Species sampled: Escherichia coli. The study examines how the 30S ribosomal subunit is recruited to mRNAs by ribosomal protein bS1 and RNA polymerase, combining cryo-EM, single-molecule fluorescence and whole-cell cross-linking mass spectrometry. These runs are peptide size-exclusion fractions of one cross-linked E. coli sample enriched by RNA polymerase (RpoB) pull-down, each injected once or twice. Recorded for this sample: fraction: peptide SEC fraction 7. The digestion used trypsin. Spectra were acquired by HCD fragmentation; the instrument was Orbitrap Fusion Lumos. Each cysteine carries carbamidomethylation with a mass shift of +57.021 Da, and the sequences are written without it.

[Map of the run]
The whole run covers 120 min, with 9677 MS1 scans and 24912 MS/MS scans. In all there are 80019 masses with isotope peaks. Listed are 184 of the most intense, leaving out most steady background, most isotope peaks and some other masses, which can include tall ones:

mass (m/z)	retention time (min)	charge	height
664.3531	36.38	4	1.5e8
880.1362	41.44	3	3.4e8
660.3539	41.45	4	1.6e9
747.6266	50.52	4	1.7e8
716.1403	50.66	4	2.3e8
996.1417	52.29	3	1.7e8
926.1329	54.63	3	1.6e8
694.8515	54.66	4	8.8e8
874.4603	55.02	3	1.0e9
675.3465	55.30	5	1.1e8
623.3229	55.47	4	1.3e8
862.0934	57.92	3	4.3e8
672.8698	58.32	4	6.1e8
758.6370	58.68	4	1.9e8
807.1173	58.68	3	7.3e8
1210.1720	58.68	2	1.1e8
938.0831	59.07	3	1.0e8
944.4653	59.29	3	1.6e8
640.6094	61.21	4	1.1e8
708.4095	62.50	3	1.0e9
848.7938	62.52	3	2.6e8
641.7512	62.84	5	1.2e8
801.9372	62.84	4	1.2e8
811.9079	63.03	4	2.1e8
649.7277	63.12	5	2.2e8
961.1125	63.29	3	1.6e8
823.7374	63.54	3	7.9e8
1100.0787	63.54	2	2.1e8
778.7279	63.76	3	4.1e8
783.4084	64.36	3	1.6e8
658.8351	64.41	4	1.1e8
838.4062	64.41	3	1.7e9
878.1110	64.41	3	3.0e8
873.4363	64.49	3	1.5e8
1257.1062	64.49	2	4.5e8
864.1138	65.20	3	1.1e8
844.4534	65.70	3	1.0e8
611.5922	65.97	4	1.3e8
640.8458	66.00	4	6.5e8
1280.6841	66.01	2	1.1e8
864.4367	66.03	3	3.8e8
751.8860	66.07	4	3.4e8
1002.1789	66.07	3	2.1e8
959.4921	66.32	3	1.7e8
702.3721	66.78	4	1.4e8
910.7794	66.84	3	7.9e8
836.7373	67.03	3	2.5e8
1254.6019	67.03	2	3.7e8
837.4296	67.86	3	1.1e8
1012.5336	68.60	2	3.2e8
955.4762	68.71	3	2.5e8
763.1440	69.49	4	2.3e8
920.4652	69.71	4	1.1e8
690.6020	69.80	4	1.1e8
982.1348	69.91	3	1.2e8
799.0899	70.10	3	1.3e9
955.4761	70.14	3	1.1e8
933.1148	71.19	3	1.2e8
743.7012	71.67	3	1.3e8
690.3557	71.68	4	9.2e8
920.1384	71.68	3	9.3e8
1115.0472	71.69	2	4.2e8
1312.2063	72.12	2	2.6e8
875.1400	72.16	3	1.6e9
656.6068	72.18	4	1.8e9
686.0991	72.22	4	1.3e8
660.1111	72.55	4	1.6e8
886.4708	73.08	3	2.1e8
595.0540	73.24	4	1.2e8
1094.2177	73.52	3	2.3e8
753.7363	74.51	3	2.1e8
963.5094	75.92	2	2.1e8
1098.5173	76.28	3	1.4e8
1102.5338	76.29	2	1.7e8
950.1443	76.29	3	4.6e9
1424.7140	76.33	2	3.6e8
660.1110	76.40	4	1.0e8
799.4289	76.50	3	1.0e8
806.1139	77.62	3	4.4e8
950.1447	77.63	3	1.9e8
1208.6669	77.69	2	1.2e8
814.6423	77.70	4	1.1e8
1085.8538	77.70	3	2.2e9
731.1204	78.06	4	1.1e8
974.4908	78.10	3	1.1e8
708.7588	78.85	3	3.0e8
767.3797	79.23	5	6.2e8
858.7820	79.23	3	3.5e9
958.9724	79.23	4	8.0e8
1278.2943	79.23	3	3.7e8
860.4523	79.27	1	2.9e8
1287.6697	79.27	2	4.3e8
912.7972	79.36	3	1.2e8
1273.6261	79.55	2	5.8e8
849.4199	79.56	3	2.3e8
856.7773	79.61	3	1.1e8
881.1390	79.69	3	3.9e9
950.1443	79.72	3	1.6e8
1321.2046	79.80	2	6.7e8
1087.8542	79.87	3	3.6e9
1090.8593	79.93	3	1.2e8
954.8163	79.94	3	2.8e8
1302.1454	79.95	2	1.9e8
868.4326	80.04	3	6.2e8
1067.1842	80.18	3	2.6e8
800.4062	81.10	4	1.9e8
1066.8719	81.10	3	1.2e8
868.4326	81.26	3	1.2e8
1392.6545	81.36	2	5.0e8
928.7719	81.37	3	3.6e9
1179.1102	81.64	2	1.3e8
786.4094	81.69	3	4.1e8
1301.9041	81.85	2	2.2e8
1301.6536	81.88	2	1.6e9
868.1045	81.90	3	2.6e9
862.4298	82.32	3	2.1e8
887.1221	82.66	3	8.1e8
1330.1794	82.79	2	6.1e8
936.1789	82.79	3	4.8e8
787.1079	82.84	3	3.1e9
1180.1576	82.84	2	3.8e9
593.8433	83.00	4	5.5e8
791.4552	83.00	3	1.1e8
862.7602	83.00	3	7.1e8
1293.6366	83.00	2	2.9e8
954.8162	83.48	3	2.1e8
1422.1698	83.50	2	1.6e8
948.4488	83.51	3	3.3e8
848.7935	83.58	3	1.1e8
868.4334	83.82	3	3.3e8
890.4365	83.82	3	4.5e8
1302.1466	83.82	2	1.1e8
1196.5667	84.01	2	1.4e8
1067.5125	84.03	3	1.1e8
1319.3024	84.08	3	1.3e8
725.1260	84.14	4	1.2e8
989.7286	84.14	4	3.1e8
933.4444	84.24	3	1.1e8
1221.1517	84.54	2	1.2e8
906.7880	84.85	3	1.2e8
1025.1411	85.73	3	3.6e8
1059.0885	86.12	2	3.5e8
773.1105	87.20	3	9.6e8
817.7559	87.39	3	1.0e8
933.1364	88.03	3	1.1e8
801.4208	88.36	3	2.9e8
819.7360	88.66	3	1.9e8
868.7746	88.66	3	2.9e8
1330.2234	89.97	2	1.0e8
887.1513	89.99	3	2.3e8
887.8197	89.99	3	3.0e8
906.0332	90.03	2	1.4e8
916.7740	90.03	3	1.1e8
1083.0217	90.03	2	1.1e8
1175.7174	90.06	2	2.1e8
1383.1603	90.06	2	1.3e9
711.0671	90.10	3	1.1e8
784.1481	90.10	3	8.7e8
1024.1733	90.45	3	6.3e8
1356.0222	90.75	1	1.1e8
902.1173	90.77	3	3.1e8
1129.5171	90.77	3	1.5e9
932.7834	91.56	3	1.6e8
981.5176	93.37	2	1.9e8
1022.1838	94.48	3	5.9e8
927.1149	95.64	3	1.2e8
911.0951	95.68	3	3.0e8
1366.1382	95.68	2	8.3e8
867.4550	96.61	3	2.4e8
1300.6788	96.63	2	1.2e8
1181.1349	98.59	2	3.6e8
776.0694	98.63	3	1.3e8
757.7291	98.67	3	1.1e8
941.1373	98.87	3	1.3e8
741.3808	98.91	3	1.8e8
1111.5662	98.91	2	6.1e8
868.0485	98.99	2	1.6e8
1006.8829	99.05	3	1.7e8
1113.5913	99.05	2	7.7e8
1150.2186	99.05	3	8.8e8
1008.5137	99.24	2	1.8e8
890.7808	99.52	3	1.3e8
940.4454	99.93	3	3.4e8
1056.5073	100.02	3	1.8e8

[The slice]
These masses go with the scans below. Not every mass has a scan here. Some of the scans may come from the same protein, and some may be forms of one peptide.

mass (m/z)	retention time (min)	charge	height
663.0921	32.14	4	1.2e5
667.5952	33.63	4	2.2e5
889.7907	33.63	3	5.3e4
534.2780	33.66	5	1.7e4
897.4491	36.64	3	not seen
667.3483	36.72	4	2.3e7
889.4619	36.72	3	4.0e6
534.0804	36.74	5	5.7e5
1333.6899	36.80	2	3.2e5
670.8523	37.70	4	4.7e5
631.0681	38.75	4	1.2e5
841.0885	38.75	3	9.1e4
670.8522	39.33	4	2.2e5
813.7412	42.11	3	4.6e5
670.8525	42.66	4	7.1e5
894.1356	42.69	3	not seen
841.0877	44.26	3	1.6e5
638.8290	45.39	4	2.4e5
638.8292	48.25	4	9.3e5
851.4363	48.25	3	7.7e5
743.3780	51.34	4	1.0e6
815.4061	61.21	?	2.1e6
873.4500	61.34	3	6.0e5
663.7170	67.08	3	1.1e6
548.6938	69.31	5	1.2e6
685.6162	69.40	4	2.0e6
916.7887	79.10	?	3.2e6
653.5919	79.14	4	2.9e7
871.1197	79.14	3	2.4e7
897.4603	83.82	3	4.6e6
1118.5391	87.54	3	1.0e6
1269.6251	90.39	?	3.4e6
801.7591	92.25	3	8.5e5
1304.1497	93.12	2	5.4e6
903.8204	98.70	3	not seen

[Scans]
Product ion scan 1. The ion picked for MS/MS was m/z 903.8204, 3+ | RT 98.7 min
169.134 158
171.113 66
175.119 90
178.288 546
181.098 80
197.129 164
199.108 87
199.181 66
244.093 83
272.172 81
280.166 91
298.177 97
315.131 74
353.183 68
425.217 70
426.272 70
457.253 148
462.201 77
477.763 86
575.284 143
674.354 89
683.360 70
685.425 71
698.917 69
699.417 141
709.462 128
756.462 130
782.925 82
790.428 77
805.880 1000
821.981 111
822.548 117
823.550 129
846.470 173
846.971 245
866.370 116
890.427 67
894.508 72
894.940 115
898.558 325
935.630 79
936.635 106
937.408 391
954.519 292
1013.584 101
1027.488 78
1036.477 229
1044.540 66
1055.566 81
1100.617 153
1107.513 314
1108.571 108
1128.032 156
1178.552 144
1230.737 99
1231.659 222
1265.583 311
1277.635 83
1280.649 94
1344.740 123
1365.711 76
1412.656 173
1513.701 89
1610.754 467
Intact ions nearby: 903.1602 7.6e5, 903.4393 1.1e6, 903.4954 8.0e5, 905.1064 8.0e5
Assignment: DLKPVVEMGPDALIMSDPGLIMLVR (prob. 0.90)
Source protein: tRNA hydroxylation protein P (trhP, P76403)
Peak identities: y1 = 175.119; y8 = 898.558; y9 = 1013.584; y10 = 1100.617; y11 = 1231.659; y12 = 1344.740; b13 = 1365.711; b13(2+) = 683.360; b13-H2O(2+) = 674.354

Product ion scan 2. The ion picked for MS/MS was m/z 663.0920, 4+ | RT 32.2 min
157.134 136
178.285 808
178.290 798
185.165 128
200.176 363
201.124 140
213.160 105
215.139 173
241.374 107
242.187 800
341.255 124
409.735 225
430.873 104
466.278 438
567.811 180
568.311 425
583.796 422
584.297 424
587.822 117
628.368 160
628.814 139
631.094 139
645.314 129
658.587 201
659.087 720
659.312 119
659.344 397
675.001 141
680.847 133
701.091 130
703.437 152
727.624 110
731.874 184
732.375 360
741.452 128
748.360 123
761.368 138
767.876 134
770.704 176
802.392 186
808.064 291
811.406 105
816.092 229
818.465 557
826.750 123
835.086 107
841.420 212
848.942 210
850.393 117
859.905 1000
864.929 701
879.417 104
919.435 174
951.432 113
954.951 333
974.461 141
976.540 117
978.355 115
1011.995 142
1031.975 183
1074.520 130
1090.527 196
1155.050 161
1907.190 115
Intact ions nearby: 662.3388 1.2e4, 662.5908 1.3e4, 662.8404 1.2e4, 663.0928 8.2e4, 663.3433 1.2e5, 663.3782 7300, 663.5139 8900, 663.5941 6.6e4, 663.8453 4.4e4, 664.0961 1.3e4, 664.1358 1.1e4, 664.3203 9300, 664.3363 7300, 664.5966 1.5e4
Assignment: KVLESAIANAEHN(-17.03)DGADIDDLKVTK (prob. 0.35); or KVLESAIAN(-17.03)AEHNDGADIDDLKVTK (prob. 0.35)
Positional isomers that this scan does not fully resolve.
Source protein: Large ribosomal subunit protein uL22 (rplV, P61177), if the peptide is right
Peak identities (top candidate): y6 = 703.437; y7 = 818.465; y7(2+) = 409.735; y8(2+) = 466.278; y11(2+) = 587.822; y17(2+) = 919.435; y18(2+) = 954.951; y21(2+) = 1090.527; y22(2+) = 1155.050; y23(3+) = 808.064; b3 = 341.255; b6 = 628.368; b7 = 741.452; b13(2+) = 680.847; b16(2+) = 802.392; b17(2+) = 859.905; b24(3+) = 835.086; a2 = 200.176; precursor-H2O(4+) = 658.587

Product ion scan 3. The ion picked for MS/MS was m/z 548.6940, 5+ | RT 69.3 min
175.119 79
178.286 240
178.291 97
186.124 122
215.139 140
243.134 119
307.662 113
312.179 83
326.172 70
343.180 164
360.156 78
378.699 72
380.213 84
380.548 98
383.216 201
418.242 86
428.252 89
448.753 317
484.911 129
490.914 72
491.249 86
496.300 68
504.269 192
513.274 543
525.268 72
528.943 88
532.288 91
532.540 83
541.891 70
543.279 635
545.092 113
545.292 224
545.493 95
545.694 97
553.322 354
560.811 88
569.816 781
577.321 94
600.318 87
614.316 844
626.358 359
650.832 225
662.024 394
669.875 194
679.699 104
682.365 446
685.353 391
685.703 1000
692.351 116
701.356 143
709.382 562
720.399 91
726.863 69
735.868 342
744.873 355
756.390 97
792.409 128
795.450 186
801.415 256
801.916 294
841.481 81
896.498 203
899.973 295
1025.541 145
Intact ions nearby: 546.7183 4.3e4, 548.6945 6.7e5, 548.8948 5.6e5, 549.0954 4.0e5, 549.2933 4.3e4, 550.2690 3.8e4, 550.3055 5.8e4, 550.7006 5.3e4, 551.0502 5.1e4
Assignment: KAIDDAAAGKPFDTSLLETLEGLAHR (prob. 0.99)
Source protein: tRNA hydroxylation protein P (trhP, P76403)
Peak identities: y1 = 175.119; y2 = 312.179; y3 = 383.216; y4 = 496.300; y5 = 553.322; y6 = 682.365; y7 = 795.450; y8 = 896.498; y8(2+) = 448.753; y9 = 1025.541; y9(2+) = 513.274; y10(2+) = 569.816; y10(3+) = 380.213; y11(2+) = 626.358; y12(2+) = 669.875; y13(2+) = 720.399; y16(2+) = 899.973; y16(3+) = 600.318; y18(3+) = 662.024; y19(3+) = 685.703; y20(3+) = 709.382; b4 = 428.252; b5 = 543.279; b6 = 614.316; b6(2+) = 307.662; b7 = 685.353; b7(2+) = 343.180; b8 = 756.390; b8(2+) = 378.699; b13(2+) = 650.832; b14(2+) = 701.356; b15(2+) = 744.873; b16(2+) = 801.415; y9-H2O(2+) = 504.269; y10-H2O(2+) = 560.811; b5-H2O = 525.268; b14-H2O(2+) = 692.351; b15-H2O(2+) = 735.868; b16-H2O(2+) = 792.409; precursor-H2O(5+) = 545.092; precursor-NH3(5+) = 545.292; int GK = 186.124; int TL = 215.139; int LE = 243.134; int PFD = 360.156; y10(3+) isotope = 380.548; precursor-NH3(5+) isotope = 545.493; precursor-NH3(5+) 2nd isotope = 545.694; b16(2+) isotope = 801.916

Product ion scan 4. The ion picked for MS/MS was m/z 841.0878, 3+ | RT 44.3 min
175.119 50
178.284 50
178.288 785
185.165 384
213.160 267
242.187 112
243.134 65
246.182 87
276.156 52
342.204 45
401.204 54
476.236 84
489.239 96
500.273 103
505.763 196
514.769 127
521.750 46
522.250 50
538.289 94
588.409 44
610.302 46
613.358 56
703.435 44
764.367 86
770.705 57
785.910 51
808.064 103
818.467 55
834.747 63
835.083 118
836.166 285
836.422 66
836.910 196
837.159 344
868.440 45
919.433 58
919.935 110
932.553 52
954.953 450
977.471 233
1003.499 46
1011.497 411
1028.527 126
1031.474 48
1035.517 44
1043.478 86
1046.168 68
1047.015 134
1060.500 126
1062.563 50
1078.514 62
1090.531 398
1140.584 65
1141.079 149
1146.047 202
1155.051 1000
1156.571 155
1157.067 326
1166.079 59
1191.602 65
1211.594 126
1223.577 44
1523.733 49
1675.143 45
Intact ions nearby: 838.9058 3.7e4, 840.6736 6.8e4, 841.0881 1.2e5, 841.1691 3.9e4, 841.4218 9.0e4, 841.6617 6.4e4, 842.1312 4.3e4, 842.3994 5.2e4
Assignment: VLESAIANAEHN(-17.03)DGADIDDLKVTK (prob. 0.25); or VLESAIAN(-17.03)AEHNDGADIDDLKVTK (prob. 0.10)
Positional isomers that this scan does not fully resolve.
Source protein: Large ribosomal subunit protein uL22 (rplV, P61177), if the peptide is right
Peak identities (top candidate): y5 = 588.409; y6 = 703.435; y7 = 818.467; y14 = 1523.733; y17(2+) = 919.433; y18(2+) = 954.953; y19(2+) = 1011.497; y20(2+) = 1047.015; y21(2+) = 1090.531; y22(2+) = 1155.051; y23(2+) = 1211.594; y23(3+) = 808.064; b2 = 213.160; b3 = 342.204; b5 = 500.273; b6 = 613.358; y22-H2O(2+) = 1146.047; a2 = 185.165; precursor-H2O(3+) = 835.083; int LK = 242.187; int LE = 243.134; int LESA = 401.204; y17(2+) isotope = 919.935

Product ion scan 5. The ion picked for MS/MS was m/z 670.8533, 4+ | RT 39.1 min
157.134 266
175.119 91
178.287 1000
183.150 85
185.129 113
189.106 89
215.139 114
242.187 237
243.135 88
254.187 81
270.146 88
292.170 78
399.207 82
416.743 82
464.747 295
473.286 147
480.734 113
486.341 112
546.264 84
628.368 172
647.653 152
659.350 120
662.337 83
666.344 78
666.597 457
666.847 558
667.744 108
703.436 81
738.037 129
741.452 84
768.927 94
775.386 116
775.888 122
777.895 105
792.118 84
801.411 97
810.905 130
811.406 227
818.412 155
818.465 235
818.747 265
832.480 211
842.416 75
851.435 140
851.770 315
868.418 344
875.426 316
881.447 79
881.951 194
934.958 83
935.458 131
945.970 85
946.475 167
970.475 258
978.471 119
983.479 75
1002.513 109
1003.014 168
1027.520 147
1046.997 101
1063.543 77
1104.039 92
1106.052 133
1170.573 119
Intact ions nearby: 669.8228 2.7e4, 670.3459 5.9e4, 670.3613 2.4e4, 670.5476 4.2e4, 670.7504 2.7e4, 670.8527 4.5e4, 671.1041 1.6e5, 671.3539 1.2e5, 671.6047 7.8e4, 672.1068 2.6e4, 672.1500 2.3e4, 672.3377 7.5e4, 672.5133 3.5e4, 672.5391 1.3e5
Assignment: no peptide assigned

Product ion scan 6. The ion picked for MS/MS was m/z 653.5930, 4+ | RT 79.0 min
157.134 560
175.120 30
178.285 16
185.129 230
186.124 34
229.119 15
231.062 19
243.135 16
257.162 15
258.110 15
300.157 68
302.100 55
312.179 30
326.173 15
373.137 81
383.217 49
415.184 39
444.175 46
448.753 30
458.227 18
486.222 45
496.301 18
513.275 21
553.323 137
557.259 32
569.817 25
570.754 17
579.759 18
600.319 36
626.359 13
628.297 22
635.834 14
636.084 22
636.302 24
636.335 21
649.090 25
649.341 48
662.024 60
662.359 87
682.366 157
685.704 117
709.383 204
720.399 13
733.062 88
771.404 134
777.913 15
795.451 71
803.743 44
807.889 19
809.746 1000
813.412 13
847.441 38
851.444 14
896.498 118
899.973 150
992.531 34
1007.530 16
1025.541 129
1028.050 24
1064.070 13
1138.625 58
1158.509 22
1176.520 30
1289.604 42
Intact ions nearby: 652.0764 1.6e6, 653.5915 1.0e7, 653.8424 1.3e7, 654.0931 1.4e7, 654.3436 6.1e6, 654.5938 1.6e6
Compared with scan 3, this peptide measures about 128.09 Da lighter. Recurring here: that scan's y10(2+), y11(2+), y13(2+), y16(2+), y16(3+), y18(3+), y19(3+) and y20(3+). Shifted by that mass: that scan's b4 to 300.157 (b3 here), b5 to 415.184 (b4 here), b6 to 486.222 (b5 here), b7 to 557.259 (b6 here), b8 to 628.297 (b7 here).
Assignment: AIDDAAAGKPFDTSLLETLEGLAHR (prob. 0.99)
Source protein: tRNA hydroxylation protein P (trhP, P76403)
Peak identities: y1 = 175.120; y2 = 312.179; y3 = 383.217; y4 = 496.301; y5 = 553.323; y6 = 682.366; y7 = 795.451; y8 = 896.498; y8(2+) = 448.753; y9 = 1025.541; y9(2+) = 513.275; y10 = 1138.625; y10(2+) = 569.817; y11(2+) = 626.359; y13(2+) = 720.399; y14(2+) = 777.913; y15(2+) = 851.444; y16(2+) = 899.973; y16(3+) = 600.319; y18(2+) = 992.531; y18(3+) = 662.024; y19(2+) = 1028.050; y19(3+) = 685.704; y20(3+) = 709.383; y21(3+) = 733.062; y22(3+) = 771.404; y23(3+) = 809.746; y24(3+) = 847.441; y24(4+) = 635.834; b2 = 185.129; b3 = 300.157; b4 = 415.184; b5 = 486.222; b6 = 557.259; b7 = 628.297; b9 = 813.412; y9-H2O = 1007.530; a2 = 157.134; a5 = 458.227; precursor-H2O(4+) = 649.090; precursor-NH3(4+) = 649.341; int GK = 186.124; int ID = 229.119; int DD = 231.062; int LE = 243.135; int AGK = 257.162; int DAA = 258.110; int DDA = 302.100; int DDAA = 373.137; y24(4+) isotope = 636.084; y24(4+) 2nd isotope = 636.335; y18(3+) isotope = 662.359

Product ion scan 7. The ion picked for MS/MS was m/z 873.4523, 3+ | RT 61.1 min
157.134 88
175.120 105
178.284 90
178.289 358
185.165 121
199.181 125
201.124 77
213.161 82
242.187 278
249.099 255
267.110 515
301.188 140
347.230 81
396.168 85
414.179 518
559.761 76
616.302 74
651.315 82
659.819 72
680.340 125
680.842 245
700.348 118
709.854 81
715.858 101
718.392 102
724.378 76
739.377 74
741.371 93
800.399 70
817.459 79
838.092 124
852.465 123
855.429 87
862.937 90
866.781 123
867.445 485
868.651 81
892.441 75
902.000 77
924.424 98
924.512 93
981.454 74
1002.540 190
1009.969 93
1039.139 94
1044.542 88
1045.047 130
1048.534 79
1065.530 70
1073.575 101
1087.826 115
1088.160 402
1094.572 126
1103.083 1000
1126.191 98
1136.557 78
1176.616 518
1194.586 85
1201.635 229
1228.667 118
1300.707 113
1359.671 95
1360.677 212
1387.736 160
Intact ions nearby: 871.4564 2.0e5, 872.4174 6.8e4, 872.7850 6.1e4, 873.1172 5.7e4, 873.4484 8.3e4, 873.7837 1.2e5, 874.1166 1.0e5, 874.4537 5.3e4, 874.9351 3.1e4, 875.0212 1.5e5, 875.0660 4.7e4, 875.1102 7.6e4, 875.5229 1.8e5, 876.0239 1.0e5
Assignment: EHFPEMPIHLSVQANAVNWATVK (prob. 0.90)
Source protein: tRNA hydroxylation protein P (trhP, P76403)
Peak identities: y3 = 347.230; y6 = 718.392; y7 = 817.459; y9 = 1002.540; y10 = 1073.575; y11 = 1201.635; y12 = 1300.707; y13 = 1387.736; y17(2+) = 924.512; y20(2+) = 1103.083; y21(2+) = 1176.616; b2 = 267.110; b3 = 414.179; b8 = 981.454; b9(2+) = 559.761; b10(2+) = 616.302; b11(2+) = 659.819; b20(2+) = 1136.557; y4-NH3(2+) = 201.124; y20-NH3(2+) = 1094.572; b2-H2O = 249.099; b3-H2O = 396.168; b12-H2O(2+) = 700.348; b16-H2O(2+) = 892.441; precursor-H2O(3+) = 867.445

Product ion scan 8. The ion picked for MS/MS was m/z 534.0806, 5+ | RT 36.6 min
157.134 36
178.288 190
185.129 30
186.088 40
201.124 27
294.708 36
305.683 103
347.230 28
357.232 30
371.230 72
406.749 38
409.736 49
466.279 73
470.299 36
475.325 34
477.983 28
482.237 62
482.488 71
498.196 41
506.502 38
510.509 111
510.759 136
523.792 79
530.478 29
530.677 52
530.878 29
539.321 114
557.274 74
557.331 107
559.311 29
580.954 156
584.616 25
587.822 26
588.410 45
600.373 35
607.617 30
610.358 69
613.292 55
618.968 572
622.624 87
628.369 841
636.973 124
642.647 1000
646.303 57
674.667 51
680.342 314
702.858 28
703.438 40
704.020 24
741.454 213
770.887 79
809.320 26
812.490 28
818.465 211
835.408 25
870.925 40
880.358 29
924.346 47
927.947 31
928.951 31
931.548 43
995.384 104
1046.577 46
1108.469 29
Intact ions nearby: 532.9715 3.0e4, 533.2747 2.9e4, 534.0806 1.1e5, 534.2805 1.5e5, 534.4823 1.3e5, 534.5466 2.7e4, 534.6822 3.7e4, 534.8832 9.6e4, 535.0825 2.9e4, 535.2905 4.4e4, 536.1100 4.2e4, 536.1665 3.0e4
Assignment: KVLESAIANAEHNDGADIDDLKVTK (prob. 0.99)
Source protein: Large ribosomal subunit protein uL22 (rplV, P61177)
Peak identities: y3 = 347.230; y4 = 475.325; y5 = 588.410; y5(2+) = 294.708; y6 = 703.438; y7 = 818.465; y7(2+) = 409.736; y8 = 931.548; y8(2+) = 466.279; y9 = 1046.577; y9(2+) = 523.792; y10(2+) = 559.311; y11(2+) = 587.822; y14(2+) = 770.887; y15(2+) = 835.408; y15(3+) = 557.274; y16(2+) = 870.925; y16(3+) = 580.954; y17(2+) = 927.947; y17(3+) = 618.968; y18(3+) = 642.647; y19(3+) = 680.342; y20(3+) = 704.020; b4 = 470.299; b5 = 557.331; b6 = 628.369; b7 = 741.454; b7(2+) = 371.230; b8 = 812.490; b8(2+) = 406.749; b5-H2O = 539.321; b6-H2O = 610.358; b6-H2O(2+) = 305.683; a6 = 600.373; precursor-H2O(5+) = 530.478; precursor-NH3(5+) = 530.677; int AI-CO = 157.134; int AI = 185.129; int AN = 186.088; int VT = 201.124; precursor-NH3(5+) isotope = 530.878

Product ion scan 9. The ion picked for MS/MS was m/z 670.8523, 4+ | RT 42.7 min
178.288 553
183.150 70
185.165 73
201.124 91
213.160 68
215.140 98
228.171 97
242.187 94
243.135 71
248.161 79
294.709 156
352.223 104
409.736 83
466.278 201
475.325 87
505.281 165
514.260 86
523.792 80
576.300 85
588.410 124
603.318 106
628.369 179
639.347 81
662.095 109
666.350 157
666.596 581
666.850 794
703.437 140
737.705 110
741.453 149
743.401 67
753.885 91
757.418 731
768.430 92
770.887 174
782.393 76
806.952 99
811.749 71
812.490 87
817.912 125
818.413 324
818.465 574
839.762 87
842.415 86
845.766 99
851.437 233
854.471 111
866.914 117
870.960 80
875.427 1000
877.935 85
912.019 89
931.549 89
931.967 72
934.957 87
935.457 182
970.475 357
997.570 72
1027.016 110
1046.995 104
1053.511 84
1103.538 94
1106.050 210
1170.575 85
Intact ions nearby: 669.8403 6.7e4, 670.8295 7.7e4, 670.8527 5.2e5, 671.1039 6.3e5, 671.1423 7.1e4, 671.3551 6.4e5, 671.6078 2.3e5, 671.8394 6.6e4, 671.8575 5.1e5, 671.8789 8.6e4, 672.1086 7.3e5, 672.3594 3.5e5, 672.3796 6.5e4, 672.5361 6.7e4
Relative to scan 8, this peptide measures about 14.01 Da heavier. Shared peaks include that scan's y5(2+), y6, y7, y7(2+), y8, y8(2+), y9(2+) and y14(2+). Moved by the same mass, divided by the ion's charge: that scan's y15(2+) to 842.415, y16(2+) to 877.935, y17(2+) to 934.957.
Assignment: KVLESAIANAE(+14.02)HNDGADIDDLKVTK (prob. 0.90)
Source protein: Large ribosomal subunit protein uL22 (rplV, P61177)
Peak identities: y2 = 248.161; y4 = 475.325; y5 = 588.410; y5(2+) = 294.709; y6 = 703.437; y6(2+) = 352.223; y7 = 818.465; y7(2+) = 409.736; y8 = 931.549; y8(2+) = 466.278; y9(2+) = 523.792; y14(2+) = 770.887; y14(3+) = 514.260; y15(2+) = 842.415; y16(2+) = 877.935; y17(2+) = 934.957; y18(2+) = 970.475; y19(2+) = 1027.016; y21(2+) = 1106.050; y21(3+) = 737.705; y22(2+) = 1170.575; y23(3+) = 818.413; y24(3+) = 851.437; b2 = 228.171; b6 = 628.369; b7 = 741.453; b8 = 812.490; b10 = 997.570; b12(2+) = 639.347; b14(2+) = 753.885; b15(2+) = 782.393; b16(2+) = 817.912; b17(2+) = 875.427; b18(2+) = 931.967; b20(2+) = 1046.995; b21(2+) = 1103.538; b23(3+) = 811.749; b17-NH3(2+) = 866.914; precursor-H2O(4+) = 666.350; precursor-NH3(4+) = 666.596; int VL-CO = 185.165; int VT = 201.124; int VL = 213.160; int LE-CO = 215.140; int LK = 242.187; int LE = 243.135; precursor-NH3(4+) isotope = 666.850; y17(2+) isotope = 935.457

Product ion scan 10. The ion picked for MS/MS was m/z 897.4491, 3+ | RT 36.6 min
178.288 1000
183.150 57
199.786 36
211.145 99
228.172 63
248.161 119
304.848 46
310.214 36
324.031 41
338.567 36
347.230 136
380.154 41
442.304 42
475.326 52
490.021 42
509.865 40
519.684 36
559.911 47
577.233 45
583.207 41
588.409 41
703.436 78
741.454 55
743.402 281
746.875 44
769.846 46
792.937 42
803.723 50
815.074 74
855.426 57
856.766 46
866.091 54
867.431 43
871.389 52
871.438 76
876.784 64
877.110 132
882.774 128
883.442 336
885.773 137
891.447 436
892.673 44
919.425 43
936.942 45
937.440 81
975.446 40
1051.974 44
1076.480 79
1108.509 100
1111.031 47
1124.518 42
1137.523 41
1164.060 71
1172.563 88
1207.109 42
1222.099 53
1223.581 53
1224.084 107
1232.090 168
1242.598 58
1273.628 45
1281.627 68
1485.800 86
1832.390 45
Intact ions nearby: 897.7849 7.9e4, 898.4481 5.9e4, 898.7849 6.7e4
Assignment: KVLESAIANAEHNDGADIDDLKVTK plus an aluminium ion in place of three protons (+23.958 Da), site not determined (prob. 0.40)
Source protein: Large ribosomal subunit protein uL22 (rplV, P61177), if the peptide is right
Peak identities: y2 = 248.161; y3 = 347.230; y4 = 475.326; y5 = 588.409; y6 = 703.436; y18(2+) = 975.446; y21(2+) = 1111.031; y23(2+) = 1232.090; y24(2+) = 1281.627; b2 = 228.172; b7 = 741.454; b14(2+) = 746.875; b18(2+) = 936.942; b20(2+) = 1051.974; b21(2+) = 1108.509; b22(2+) = 1172.563; b23(2+) = 1222.099; y23-NH3(2+) = 1223.581; b2-NH3 = 211.145; b17-H2O(2+) = 871.389; precursor-H2O(3+) = 891.447; int LKVT = 442.304; b18(2+) isotope = 937.440; y23-NH3(2+) isotope = 1224.084

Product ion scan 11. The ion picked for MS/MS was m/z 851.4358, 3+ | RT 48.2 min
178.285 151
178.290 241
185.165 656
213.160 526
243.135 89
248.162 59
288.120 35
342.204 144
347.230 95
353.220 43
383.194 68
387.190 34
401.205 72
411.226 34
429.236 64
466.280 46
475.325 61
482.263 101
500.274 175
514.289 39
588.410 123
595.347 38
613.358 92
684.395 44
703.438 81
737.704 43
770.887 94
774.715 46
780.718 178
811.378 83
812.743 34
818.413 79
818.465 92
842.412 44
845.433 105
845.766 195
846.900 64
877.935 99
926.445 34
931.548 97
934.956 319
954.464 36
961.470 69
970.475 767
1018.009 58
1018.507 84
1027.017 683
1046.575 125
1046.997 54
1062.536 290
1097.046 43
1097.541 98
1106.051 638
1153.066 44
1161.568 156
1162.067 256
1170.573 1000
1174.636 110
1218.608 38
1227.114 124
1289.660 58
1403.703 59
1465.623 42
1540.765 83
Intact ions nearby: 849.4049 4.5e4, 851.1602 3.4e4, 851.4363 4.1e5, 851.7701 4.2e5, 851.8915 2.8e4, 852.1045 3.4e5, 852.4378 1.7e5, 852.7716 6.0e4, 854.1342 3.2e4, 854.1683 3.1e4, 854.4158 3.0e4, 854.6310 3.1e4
Compared with scan 9, this peptide measures about 128.09 Da lighter. Recurring here: scan 9's y16(2+), y17(2+), y18(2+), y19(2+), y21(2+), y21(3+), y22(2+) and y23(3+). Moved by the same mass, divided by the ion's charge: that scan's b6 to 500.274 (b5 here), b7 to 613.358 (b6 here), b8 to 684.395 (b7 here), b17(2+) to 811.378 (b16(2+) here).
Assignment: VLESAIANAE(+14.02)HNDGADIDDLKVTK (prob. 0.90)
Source protein: Large ribosomal subunit protein uL22 (rplV, P61177)
Peak identities: y2 = 248.162; y3 = 347.230; y4 = 475.325; y5 = 588.410; y6 = 703.438; y7 = 818.465; y8 = 931.548; y8(2+) = 466.280; y9 = 1046.575; y11 = 1174.636; y12 = 1289.660; y13 = 1403.703; y14 = 1540.765; y14(2+) = 770.887; y15(2+) = 842.412; y16(2+) = 877.935; y17(2+) = 934.956; y18(2+) = 970.475; y19(2+) = 1027.017; y20(2+) = 1062.536; y21(2+) = 1106.051; y21(3+) = 737.704; y22(2+) = 1170.573; y22(3+) = 780.718; y23(2+) = 1227.114; y23(3+) = 818.413; b2 = 213.160; b3 = 342.204; b4 = 429.236; b5 = 500.274; b6 = 613.358; b7 = 684.395; b16(2+) = 811.378; b22(2+) = 1153.066; y17-NH3(2+) = 926.445; y18-H2O(2+) = 961.470; y19-H2O(2+) = 1018.009; y19-NH3(2+) = 1018.507; y21-H2O(2+) = 1097.046; y21-NH3(2+) = 1097.541; y22-H2O(2+) = 1161.568; y22-NH3(2+) = 1162.067; y23-NH3(2+) = 1218.608; b4-H2O = 411.226; b5-H2O = 482.263; b6-H2O = 595.347; a2 = 185.165; precursor-H2O(3+) = 845.433; precursor-NH3(3+) = 845.766; int LE = 243.135; int ESA = 288.120; int LESA = 401.205

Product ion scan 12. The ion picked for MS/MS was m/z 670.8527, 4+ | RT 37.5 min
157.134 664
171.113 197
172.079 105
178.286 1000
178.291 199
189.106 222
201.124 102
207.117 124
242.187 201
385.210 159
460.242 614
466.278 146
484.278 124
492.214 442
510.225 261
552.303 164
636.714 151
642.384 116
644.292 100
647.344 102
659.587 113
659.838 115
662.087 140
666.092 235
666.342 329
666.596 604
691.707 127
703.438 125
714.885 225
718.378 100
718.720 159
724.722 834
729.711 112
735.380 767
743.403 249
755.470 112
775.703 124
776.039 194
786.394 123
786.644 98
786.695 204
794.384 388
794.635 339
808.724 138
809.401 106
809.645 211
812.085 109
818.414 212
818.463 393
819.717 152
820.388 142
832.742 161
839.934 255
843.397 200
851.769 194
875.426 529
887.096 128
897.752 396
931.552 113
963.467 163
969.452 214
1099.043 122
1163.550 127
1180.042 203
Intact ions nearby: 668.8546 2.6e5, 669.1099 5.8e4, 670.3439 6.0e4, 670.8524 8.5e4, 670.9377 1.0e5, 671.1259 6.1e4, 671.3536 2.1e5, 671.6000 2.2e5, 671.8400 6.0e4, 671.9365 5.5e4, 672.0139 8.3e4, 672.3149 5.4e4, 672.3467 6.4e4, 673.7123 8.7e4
Assignment: K(+14.02)VLESAIANAEHNDGADIDDLKVTK (prob. 0.20); or KVLE(+14.02)SAIANAEHNDGADIDDLKVTK (prob. 0.15)
Positional isomers that this scan does not fully resolve.
Source protein: Large ribosomal subunit protein uL22 (rplV, P61177), if the peptide is right
Peak identities (top candidate): y6 = 703.438; y7 = 818.463; y8 = 931.552; y8(2+) = 466.278; y18(2+) = 963.467; y21(2+) = 1099.043; y22(3+) = 776.039; b2 = 242.187; b6 = 642.384; b7 = 755.470; b17(2+) = 875.426; b16-NH3(2+) = 809.401; precursor-NH3(4+) = 666.596

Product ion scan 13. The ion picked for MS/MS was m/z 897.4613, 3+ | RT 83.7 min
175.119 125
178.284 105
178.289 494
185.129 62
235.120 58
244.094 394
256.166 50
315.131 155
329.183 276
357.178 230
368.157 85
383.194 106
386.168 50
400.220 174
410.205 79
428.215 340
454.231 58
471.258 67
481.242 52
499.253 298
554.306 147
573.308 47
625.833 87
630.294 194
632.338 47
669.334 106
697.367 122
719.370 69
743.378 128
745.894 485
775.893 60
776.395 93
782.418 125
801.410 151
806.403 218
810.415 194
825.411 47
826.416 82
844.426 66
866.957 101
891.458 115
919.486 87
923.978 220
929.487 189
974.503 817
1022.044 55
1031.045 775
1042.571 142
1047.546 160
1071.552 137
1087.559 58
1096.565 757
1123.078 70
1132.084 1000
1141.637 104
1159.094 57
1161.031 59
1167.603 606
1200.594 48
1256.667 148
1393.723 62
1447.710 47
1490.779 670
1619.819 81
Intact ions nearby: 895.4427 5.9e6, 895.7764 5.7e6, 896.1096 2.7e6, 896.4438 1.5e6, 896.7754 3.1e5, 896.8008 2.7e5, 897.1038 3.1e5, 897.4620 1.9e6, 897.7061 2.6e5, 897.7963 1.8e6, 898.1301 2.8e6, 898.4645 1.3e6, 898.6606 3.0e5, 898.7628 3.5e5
Assignment: AGDLAAMLTNLEPHDVLFIDEIHR (prob. 0.99)
Source protein: Holliday junction branch migration complex subunit RuvB (ruvB, P0A813)
Peak identities: y1 = 175.119; y4 = 554.306; y5 = 669.334; y6 = 782.418; y7 = 929.487; y8 = 1042.571; y9 = 1141.637; y10 = 1256.667; y11 = 1393.723; y11(2+) = 697.367; y12 = 1490.779; y12(2+) = 745.894; y13 = 1619.819; y13(2+) = 810.415; y14(2+) = 866.957; y15(2+) = 923.978; y16(2+) = 974.503; y17(2+) = 1031.045; y18(2+) = 1096.565; y19(2+) = 1132.084; y20(2+) = 1167.603; b3 = 244.094; b4 = 357.178; b5 = 428.215; b6 = 499.253; b7 = 630.294; b8 = 743.378; b9 = 844.426; b11 = 1071.552; b12 = 1200.594; y13-H2O(2+) = 801.410; y17-H2O(2+) = 1022.044; y18-H2O(2+) = 1087.559; y19-H2O(2+) = 1123.078; y20-NH3(2+) = 1159.094; b5-H2O = 410.205; b6-H2O = 481.242; b9-H2O = 826.416; a4 = 329.183; a5 = 400.220; a6 = 471.258; precursor-H2O(3+) = 891.458; int LA = 185.129; int PH = 235.120; int LAA = 256.166; int NLEP = 454.231

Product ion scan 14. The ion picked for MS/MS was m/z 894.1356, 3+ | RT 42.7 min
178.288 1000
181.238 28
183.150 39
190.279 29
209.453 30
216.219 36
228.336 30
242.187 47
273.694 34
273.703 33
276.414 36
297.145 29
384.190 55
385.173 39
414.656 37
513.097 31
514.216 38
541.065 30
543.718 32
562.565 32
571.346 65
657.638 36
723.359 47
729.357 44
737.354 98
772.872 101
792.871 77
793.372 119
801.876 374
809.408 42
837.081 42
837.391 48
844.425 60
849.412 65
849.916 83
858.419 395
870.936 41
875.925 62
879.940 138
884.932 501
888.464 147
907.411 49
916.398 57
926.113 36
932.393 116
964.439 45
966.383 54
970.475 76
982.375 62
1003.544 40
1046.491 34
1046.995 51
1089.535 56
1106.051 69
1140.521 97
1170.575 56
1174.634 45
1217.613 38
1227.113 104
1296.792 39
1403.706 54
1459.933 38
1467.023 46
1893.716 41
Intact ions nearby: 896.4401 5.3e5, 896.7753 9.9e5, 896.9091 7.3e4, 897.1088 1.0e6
Assignment: KVLESAIANAE(+14.02)HNDGADIDDLKVTK (prob. 0.25); or KVLE(+14.02)SAIANAEHNDGADIDDLKVTK (prob. 0.05)
Positional isomers that this scan does not fully resolve.
Source protein: Large ribosomal subunit protein uL22 (rplV, P61177), if the peptide is right
Peak identities (top candidate): y11 = 1174.634; y13 = 1403.706; y18(2+) = 970.475; y21(2+) = 1106.051; y22(2+) = 1170.575; y23(2+) = 1227.113; b20(2+) = 1046.995; precursor-NH3(3+) = 888.464

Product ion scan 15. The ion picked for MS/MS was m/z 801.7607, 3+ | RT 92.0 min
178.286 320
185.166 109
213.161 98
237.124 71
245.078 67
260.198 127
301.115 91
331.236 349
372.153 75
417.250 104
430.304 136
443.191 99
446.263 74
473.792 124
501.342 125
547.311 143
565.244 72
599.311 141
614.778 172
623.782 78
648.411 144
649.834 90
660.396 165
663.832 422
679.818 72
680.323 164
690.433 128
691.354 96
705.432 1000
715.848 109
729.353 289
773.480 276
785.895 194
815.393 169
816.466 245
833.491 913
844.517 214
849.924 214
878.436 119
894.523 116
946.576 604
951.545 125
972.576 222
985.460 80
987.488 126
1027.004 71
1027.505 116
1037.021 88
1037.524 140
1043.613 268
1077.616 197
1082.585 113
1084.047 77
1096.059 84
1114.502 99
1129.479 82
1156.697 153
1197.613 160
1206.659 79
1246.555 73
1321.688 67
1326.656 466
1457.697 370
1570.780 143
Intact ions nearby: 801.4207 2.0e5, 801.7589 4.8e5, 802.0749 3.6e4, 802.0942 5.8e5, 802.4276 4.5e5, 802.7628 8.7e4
Assignment: IVGIHGIGFGMDEMLQGFAVALK (prob. 0.99)
Source protein: Glutathione reductase (gor, P06715)
Peak identities: y2 = 260.198; y3 = 331.236; y4 = 430.304; y5 = 501.342; y6 = 648.411; y7 = 705.432; y8 = 833.491; y8(2+) = 417.250; y9 = 946.576; y9(2+) = 473.792; y10 = 1077.616; y11 = 1206.659; y12 = 1321.688; y21(2+) = 1096.059; b2 = 213.161; b7 = 690.433; b9 = 894.523; b10 = 951.545; b11 = 1082.585; b12 = 1197.613; b12(2+) = 599.311; b13 = 1326.656; b13(2+) = 663.832; b14 = 1457.697; b14(2+) = 729.353; b15 = 1570.780; b15(2+) = 785.895; b16(2+) = 849.924; b17(2+) = 878.436; b19(2+) = 987.488; b20(2+) = 1037.021; y8-NH3 = 816.466; a2 = 185.166; int DE = 245.078; b20(2+) isotope = 1037.524
Probably mixed in: ANDAAGDGTTTATVLAQAIITEGLK (3+, m/z 801.42): b3 = 301.115; b4 = 372.153; b5 = 443.191; y4 = 446.263; y5 = 547.311; y6 = 660.396; y7 = 773.480; y8 = 844.517; y9 = 972.576; y10 = 1043.613; y11 = 1156.697; b14 = 1246.555

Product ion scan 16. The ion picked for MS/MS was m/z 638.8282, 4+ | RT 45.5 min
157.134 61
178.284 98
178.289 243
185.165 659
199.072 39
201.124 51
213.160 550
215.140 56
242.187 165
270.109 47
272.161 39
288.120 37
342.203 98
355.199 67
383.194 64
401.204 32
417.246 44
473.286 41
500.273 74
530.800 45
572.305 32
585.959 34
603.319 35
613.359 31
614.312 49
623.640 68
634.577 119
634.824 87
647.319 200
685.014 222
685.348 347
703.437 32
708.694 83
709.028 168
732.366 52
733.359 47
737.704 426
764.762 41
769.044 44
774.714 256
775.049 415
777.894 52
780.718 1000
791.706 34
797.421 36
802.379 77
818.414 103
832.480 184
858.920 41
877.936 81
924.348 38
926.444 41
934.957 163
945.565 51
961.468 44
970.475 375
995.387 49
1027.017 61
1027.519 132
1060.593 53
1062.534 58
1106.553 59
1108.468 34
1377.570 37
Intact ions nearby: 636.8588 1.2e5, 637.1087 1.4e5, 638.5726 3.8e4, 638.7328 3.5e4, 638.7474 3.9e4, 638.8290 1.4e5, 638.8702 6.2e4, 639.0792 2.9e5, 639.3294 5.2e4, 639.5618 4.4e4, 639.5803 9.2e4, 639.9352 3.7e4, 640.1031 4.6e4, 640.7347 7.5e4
Assignment: no peptide assigned

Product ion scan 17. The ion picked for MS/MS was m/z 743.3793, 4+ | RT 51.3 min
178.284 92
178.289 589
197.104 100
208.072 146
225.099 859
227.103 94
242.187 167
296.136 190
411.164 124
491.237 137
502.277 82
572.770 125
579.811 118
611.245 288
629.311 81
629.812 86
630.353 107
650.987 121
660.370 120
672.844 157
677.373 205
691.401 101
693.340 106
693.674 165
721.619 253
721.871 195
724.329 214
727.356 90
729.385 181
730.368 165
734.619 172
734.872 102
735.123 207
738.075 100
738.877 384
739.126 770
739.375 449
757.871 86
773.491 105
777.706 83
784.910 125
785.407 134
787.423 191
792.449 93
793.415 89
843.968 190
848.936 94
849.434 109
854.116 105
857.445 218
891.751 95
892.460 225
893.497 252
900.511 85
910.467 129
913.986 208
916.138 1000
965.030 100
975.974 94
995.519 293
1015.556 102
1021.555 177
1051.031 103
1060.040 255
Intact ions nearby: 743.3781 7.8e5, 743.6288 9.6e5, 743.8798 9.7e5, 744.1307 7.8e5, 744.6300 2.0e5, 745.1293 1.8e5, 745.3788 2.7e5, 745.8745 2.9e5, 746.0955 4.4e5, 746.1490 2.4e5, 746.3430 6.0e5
Assignment: SHADAELKEYLQQLGEHQTTSIGSSLK (prob. 0.99)
Source protein: 3'(2'),5'-bisphosphate nucleotidase CysQ (cysQ, P22255)
Peak identities: y7 = 691.401; y8 = 792.449; y9 = 893.497; y10 = 1021.555; y11(2+) = 579.811; y13(2+) = 672.844; y14(2+) = 729.385; y15(2+) = 793.415; y16(2+) = 857.445; y17(2+) = 913.986; y18(2+) = 995.519; y19(2+) = 1060.040; y21(3+) = 787.423; y23(3+) = 854.116; y24(3+) = 892.460; y25(3+) = 916.138; y26(4+) = 721.619; b2 = 225.099; b3 = 296.136; b4 = 411.164; b6 = 611.245; b7 = 724.329; b9(2+) = 491.237; b10(2+) = 572.770; b11(2+) = 629.311; b12(2+) = 693.340; y2-H2O = 242.187; y10-H2O(2+) = 502.277; y15-NH3(2+) = 784.910; y16-NH3(2+) = 848.936; y19-H2O(2+) = 1051.031; a2 = 197.104; precursor-H2O(4+) = 738.877; precursor-NH3(4+) = 739.126; b11(2+) isotope = 629.812; y26(4+) isotope = 721.871; precursor-NH3(4+) isotope = 739.375; y15-NH3(2+) isotope = 785.407; y16-NH3(2+) isotope = 849.434

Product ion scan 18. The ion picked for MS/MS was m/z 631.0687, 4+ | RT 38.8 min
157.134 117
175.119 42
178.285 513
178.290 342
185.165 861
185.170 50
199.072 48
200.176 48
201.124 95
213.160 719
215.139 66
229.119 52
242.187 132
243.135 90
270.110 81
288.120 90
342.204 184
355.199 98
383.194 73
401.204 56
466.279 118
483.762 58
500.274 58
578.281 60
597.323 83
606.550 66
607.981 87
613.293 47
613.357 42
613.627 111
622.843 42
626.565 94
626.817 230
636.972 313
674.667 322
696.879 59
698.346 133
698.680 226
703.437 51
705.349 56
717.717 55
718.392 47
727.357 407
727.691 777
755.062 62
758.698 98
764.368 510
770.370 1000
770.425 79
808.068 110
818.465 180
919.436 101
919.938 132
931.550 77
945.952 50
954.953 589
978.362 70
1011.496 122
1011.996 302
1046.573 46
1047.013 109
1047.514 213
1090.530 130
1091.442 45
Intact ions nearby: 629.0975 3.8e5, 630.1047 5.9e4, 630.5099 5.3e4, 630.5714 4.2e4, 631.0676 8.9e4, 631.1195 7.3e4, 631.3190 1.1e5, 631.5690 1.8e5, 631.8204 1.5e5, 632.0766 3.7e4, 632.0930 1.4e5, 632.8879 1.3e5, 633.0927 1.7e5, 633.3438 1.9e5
Assignment: VLESAIAN(-17.03)AEHNDGADIDDLKVTK (prob. 0.35); or VLESAIANAEHN(-17.03)DGADIDDLKVTK (prob. 0.35)
Positional isomers that this scan does not fully resolve.
Source protein: Large ribosomal subunit protein uL22 (rplV, P61177), if the peptide is right
Peak identities (top candidate): y6 = 703.437; y7 = 818.465; y8 = 931.550; y8(2+) = 466.279; y9 = 1046.573; y17(2+) = 919.436; y17(3+) = 613.293; y18(2+) = 954.953; y18(3+) = 636.972; y19(2+) = 1011.496; y19(3+) = 674.667; y20(2+) = 1047.013; y20(3+) = 698.346; y21(2+) = 1090.530; y21(3+) = 727.357; y22(3+) = 770.370; y23(3+) = 808.068; b2 = 213.160; b3 = 342.204; b5 = 500.274; b6 = 613.357; b22(3+) = 758.698; y18-H2O(2+) = 945.952; a2 = 185.165; precursor-H2O(4+) = 626.565; precursor-NH3(4+) = 626.817; int VT = 201.124; int LE-CO = 215.139; int DI = 229.119; int LK = 242.187; int LE = 243.135; int ESA-H2O = 270.110; int ESA = 288.120; int LESA = 401.204; y20(3+) isotope = 698.680; y21(3+) isotope = 727.691; y17(2+) isotope = 919.938; y20(2+) isotope = 1047.514

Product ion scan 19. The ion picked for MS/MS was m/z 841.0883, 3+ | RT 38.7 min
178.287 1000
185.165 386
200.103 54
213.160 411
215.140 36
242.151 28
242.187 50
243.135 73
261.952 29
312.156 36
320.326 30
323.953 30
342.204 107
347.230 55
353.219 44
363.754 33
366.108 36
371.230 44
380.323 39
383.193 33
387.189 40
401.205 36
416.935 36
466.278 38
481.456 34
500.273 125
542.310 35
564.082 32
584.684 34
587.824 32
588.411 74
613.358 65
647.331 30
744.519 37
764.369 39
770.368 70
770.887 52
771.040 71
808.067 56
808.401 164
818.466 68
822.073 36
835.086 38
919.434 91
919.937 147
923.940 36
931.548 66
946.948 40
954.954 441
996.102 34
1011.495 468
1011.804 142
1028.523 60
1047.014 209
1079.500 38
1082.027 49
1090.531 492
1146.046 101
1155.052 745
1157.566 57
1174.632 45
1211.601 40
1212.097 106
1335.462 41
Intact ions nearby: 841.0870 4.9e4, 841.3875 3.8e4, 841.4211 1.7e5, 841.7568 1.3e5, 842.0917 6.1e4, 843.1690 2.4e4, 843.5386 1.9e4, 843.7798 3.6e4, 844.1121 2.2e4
Against scan 11, the neutral mass is about 31.04 Da lighter. Recurring here: scan 11's b6, y3, y5, y7, y8, y8(2+), y11 and y14(2+). Shifted by that mass, divided by the ion's charge: that scan's y17(2+) to 919.434, y18(2+) to 954.954, y19(2+) to 1011.495, y20(2+) to 1047.014, y21(2+) to 1090.531.
Assignment: VLESAIAN(-17.03)AEHNDGADIDDLKVTK (prob. 0.65)
Source protein: Large ribosomal subunit protein uL22 (rplV, P61177), if the peptide is right
Peak identities: y3 = 347.230; y5 = 588.411; y7 = 818.466; y8 = 931.548; y8(2+) = 466.278; y11 = 1174.632; y11(2+) = 587.824; y14(2+) = 770.887; y17(2+) = 919.434; y18(2+) = 954.954; y19(2+) = 1011.495; y20(2+) = 1047.014; y21(2+) = 1090.531; y22(2+) = 1155.052; y22(3+) = 770.368; y23(2+) = 1211.601; y23(3+) = 808.067; b2 = 213.160; b3 = 342.204; b5 = 500.273; b6 = 613.358; y21-NH3(2+) = 1082.027; y22-H2O(2+) = 1146.046; b21-NH3(2+) = 1079.500; a2 = 185.165; precursor-H2O(3+) = 835.086; int LE-CO = 215.140; int LK = 242.187; int LE = 243.135; int LESA = 401.205; y17(2+) isotope = 919.937; y23(2+) isotope = 1212.097

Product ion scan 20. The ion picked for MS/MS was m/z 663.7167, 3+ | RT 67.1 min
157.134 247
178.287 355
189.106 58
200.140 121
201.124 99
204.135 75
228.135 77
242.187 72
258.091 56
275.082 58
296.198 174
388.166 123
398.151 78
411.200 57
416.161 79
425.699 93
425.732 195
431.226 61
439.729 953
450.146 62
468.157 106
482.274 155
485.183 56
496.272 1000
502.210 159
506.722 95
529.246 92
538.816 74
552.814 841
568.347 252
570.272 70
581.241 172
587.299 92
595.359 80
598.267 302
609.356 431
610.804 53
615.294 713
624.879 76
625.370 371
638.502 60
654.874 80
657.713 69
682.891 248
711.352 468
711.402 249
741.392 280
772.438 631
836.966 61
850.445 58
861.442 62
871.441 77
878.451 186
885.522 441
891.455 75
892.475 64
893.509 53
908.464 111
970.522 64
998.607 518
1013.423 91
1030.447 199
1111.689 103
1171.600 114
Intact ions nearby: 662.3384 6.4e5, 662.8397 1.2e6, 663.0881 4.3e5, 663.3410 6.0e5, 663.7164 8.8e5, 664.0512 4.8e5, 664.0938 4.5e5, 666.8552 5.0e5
Assignment: LRGDALDHLLIFGPPGLGK (prob. 0.99)
Source protein: Holliday junction branch migration complex subunit RuvB (ruvB, P0A813)
Peak identities: y2 = 204.135; y6 = 568.347; y7 = 625.370; y8 = 772.438; y9 = 885.522; y10 = 998.607; y11 = 1111.689; y12(2+) = 624.879; b7 = 741.392; b8 = 878.451; b8(2+) = 439.729; b9(2+) = 496.272; b10(2+) = 552.814; b11(2+) = 609.356; b12(2+) = 682.891; b13(2+) = 711.402; b16(2+) = 836.966; b17(2+) = 893.509; precursor-H2O(3+) = 657.713; int GLG = 228.135

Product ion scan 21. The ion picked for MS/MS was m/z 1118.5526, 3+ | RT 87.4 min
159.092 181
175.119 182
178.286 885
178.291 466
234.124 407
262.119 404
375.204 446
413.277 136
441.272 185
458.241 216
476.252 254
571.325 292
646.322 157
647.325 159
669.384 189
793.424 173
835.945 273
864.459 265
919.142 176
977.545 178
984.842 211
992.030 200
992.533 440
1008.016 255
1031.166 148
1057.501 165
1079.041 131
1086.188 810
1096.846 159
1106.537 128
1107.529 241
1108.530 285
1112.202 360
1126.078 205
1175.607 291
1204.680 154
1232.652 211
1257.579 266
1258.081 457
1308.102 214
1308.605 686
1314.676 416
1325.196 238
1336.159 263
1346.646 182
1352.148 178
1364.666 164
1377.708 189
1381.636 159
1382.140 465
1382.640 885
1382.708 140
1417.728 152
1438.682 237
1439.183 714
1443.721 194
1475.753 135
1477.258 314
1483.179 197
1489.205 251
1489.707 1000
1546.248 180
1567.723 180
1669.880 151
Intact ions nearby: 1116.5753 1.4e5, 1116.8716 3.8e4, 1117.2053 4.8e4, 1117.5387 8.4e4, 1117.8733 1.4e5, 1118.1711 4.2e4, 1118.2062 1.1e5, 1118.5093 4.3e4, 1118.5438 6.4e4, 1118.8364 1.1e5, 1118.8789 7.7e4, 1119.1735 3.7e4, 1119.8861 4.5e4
Assignment: TDTSDADGQIVEERPVTFSAEQLAAALDTFR (prob. 0.90)
Source protein: tRNA pseudouridine synthase B (truB, P60342)
Peak identities: y1 = 175.119; y7 = 793.424; y8 = 864.459; y9 = 977.545; y20(2+) = 1126.078; y21(2+) = 1175.607; y26(2+) = 1417.728; b26(2+) = 1352.148; b25-NH3(2+) = 1308.102
Probably mixed in: NFITLFTGNETSDTWFNAAIAM(+15.99)NKPWSEK (3+, m/z 1117.20): b2 = 262.119; b3 = 375.204; b4 = 476.252; y5 = 646.322; y9 = 1106.537

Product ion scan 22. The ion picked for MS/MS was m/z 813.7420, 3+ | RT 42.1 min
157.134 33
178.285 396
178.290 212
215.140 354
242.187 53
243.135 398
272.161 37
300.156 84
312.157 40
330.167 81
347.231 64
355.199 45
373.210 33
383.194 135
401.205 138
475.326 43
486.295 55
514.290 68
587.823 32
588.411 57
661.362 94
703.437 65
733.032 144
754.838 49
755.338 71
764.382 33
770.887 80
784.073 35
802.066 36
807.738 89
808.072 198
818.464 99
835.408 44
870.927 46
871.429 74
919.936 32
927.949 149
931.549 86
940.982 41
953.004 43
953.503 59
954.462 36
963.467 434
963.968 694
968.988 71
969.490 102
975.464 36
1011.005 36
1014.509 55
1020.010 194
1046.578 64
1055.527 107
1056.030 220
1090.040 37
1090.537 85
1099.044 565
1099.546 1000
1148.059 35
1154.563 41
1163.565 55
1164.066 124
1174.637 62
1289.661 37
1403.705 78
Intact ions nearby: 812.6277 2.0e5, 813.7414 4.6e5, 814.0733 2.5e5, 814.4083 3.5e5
Compared with scan 8, this peptide measures about 227.16 Da lighter. Recurring here: scan 8's y7, y8, y9, y11(2+), y14(2+), y15(2+), y16(2+) and y17(2+). Shifted by that mass: that scan's b4 to 243.135 (b2 here), b5 to 330.167 (b3 here), b6 to 401.205 (b4 here), b7 to 514.290 (b5 here).
Assignment: LESAIANAEHNDGADIDDLKVTK (prob. 0.99)
Source protein: Large ribosomal subunit protein uL22 (rplV, P61177)
Peak identities: y3 = 347.231; y4 = 475.326; y5 = 588.411; y6 = 703.437; y7 = 818.464; y8 = 931.549; y9 = 1046.578; y11 = 1174.637; y11(2+) = 587.823; y12 = 1289.661; y13 = 1403.705; y14(2+) = 770.887; y15(2+) = 835.408; y16(2+) = 870.927; y17(2+) = 927.949; y18(2+) = 963.467; y19(2+) = 1020.010; y20(2+) = 1055.527; y21(2+) = 1099.044; y21(3+) = 733.032; y22(2+) = 1163.565; b2 = 243.135; b3 = 330.167; b4 = 401.205; b5 = 514.290; b15(2+) = 754.838; y18-H2O(2+) = 954.462; y19-H2O(2+) = 1011.005; y21-H2O(2+) = 1090.040; y21-NH3(2+) = 1090.537; y22-H2O(2+) = 1154.563; b3-H2O = 312.157; b4-H2O = 383.194; a2 = 215.140; a4 = 373.210; a5 = 486.295; precursor-H2O(3+) = 807.738; precursor-NH3(3+) = 808.072; int LK = 242.187; int SAI = 272.161; int ADI = 300.156; b15(2+) isotope = 755.338; y16(2+) isotope = 871.429; y18(2+) isotope = 963.968; y20(2+) isotope = 1056.030; y21(2+) isotope = 1099.546; y22(2+) isotope = 1164.066

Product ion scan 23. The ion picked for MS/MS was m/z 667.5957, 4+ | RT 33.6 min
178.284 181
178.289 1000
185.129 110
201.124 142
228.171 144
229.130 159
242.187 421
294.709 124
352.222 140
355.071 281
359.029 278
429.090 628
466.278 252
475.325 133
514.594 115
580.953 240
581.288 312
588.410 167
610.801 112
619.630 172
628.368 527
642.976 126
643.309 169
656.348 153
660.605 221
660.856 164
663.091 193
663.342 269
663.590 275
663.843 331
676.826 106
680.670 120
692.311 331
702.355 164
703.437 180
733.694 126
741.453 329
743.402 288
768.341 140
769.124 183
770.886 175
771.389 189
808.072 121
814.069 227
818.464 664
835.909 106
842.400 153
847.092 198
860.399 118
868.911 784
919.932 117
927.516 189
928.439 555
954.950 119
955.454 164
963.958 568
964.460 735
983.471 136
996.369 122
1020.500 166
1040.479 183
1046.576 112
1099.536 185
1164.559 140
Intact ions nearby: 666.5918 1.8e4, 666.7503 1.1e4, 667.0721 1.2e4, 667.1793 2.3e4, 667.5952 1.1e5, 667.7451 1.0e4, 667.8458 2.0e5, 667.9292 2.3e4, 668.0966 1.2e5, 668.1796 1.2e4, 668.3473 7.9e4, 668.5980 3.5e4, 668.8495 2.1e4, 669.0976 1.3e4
Compared with scan 8, this peptide measures about 0.99 Da heavier. Shared peaks include scan 8's y5, y5(2+), y6, y7, y8(2+), y9, y14(2+) and y16(3+). Moved by the same mass, divided by the ion's charge: scan 8's y17(2+) to 928.439, y18(3+) to 642.976, y19(3+) to 680.670.
Assignment: KVLESAIAN(+0.98)AEHNDGADIDDLKVTK (prob. 0.98)
Source protein: Large ribosomal subunit protein uL22 (rplV, P61177)
Peak identities: y4 = 475.325; y5 = 588.410; y5(2+) = 294.709; y6 = 703.437; y6(2+) = 352.222; y7 = 818.464; y8(2+) = 466.278; y9 = 1046.576; y13(2+) = 702.355; y14(2+) = 770.886; y16(3+) = 580.953; y17(2+) = 928.439; y18(2+) = 963.958; y18(3+) = 642.976; y19(2+) = 1020.500; y19(3+) = 680.670; y21(2+) = 1099.536; y23(3+) = 814.069; y23(4+) = 610.801; y24(3+) = 847.092; b2 = 228.171; b6 = 628.368; b7 = 741.453; b9 = 927.516; b17(2+) = 868.911; b20(2+) = 1040.479; y17-NH3(2+) = 919.932; y18-H2O(2+) = 954.950; y18-NH3(2+) = 955.454; b17-NH3(2+) = 860.399; precursor-H2O(4+) = 663.091; precursor-NH3(4+) = 663.342; int AI = 185.129; int VT = 201.124; int LK = 242.187; y16(3+) isotope = 581.288; y18(3+) isotope = 643.309; precursor-NH3(4+) isotope = 663.590; precursor-NH3(4+) 2nd isotope = 663.843; y14(2+) isotope = 771.389; y18(2+) isotope = 964.460

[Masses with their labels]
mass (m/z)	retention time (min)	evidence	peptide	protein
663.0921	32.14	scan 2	KVLESAIANAEHN(-17.03)DGADIDDLKVTK (only a guess)	rplV, if the peptide is right
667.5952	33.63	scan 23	KVLESAIAN(+0.98)AEHNDGADIDDLKVTK	rplV
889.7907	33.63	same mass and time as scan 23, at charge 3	KVLESAIAN(+0.98)AEHNDGADIDDLKVTK	rplV
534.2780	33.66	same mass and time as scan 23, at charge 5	KVLESAIAN(+0.98)AEHNDGADIDDLKVTK	rplV
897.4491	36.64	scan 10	KVLESAIANAEHNDGADIDDLKVTK plus an aluminium ion in place of three protons (+23.958 Da), site not determined (only a guess)	rplV, if the peptide is right
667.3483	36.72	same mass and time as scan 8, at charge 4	KVLESAIANAEHNDGADIDDLKVTK	rplV
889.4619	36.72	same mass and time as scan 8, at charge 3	KVLESAIANAEHNDGADIDDLKVTK	rplV
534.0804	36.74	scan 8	KVLESAIANAEHNDGADIDDLKVTK	rplV
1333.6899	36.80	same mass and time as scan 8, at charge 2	KVLESAIANAEHNDGADIDDLKVTK	rplV
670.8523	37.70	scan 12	K(+14.02)VLESAIANAEHNDGADIDDLKVTK (only a guess)	rplV, if the peptide is right
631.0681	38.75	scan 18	VLESAIAN(-17.03)AEHNDGADIDDLKVTK (only a guess)	rplV, if the peptide is right
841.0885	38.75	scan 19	VLESAIAN(-17.03)AEHNDGADIDDLKVTK (uncertain)	rplV, if the peptide is right
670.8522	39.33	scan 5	unknown	-
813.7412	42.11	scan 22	LESAIANAEHNDGADIDDLKVTK	rplV
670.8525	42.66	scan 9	KVLESAIANAE(+14.02)HNDGADIDDLKVTK	rplV
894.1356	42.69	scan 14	KVLESAIANAE(+14.02)HNDGADIDDLKVTK (only a guess)	rplV, if the peptide is right
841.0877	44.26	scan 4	VLESAIANAEHN(-17.03)DGADIDDLKVTK (only a guess)	rplV, if the peptide is right
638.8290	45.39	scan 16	unknown	-
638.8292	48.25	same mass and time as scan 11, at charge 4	VLESAIANAE(+14.02)HNDGADIDDLKVTK	rplV
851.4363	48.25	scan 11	VLESAIANAE(+14.02)HNDGADIDDLKVTK	rplV
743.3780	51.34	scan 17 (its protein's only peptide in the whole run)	SHADAELKEYLQQLGEHQTTSIGSSLK	cysQ (rests on one peptide)
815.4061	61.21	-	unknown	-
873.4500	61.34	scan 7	EHFPEMPIHLSVQANAVNWATVK	trhP
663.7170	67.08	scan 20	LRGDALDHLLIFGPPGLGK	ruvB
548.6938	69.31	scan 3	KAIDDAAAGKPFDTSLLETLEGLAHR	trhP
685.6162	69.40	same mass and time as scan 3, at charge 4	KAIDDAAAGKPFDTSLLETLEGLAHR	trhP
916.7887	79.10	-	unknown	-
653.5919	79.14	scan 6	AIDDAAAGKPFDTSLLETLEGLAHR	trhP
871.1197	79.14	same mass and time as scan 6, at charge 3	AIDDAAAGKPFDTSLLETLEGLAHR	trhP
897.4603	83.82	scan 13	AGDLAAMLTNLEPHDVLFIDEIHR	ruvB
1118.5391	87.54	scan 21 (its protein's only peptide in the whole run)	TDTSDADGQIVEERPVTFSAEQLAAALDTFR	truB (rests on one peptide)
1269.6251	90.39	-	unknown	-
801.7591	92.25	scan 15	IVGIHGIGFGMDEMLQGFAVALK	gor
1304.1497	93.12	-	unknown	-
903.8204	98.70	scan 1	DLKPVVEMGPDALIMSDPGLIMLVR	trhP

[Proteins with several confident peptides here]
- Scans 1, 3, 6 and 7: 4 peptides of tRNA hydroxylation protein P (trhP, P76403). These scans cover residues 81-128 and 307-332 of its 453 residues.
- Scans 8, 9, 11, 22 and 23: 3 peptides of Large ribosomal subunit protein uL22 (rplV, P61177). These scans cover residues 49-73 of its 110 residues. Scans 2, 4, 10, 12, 14, 18 and 19 may belong here too.
- Scans 13 and 20: 2 peptides of Holliday junction branch migration complex subunit RuvB (ruvB, P0A813). These scans cover residues 50-68 and 94-117 of its 336 residues.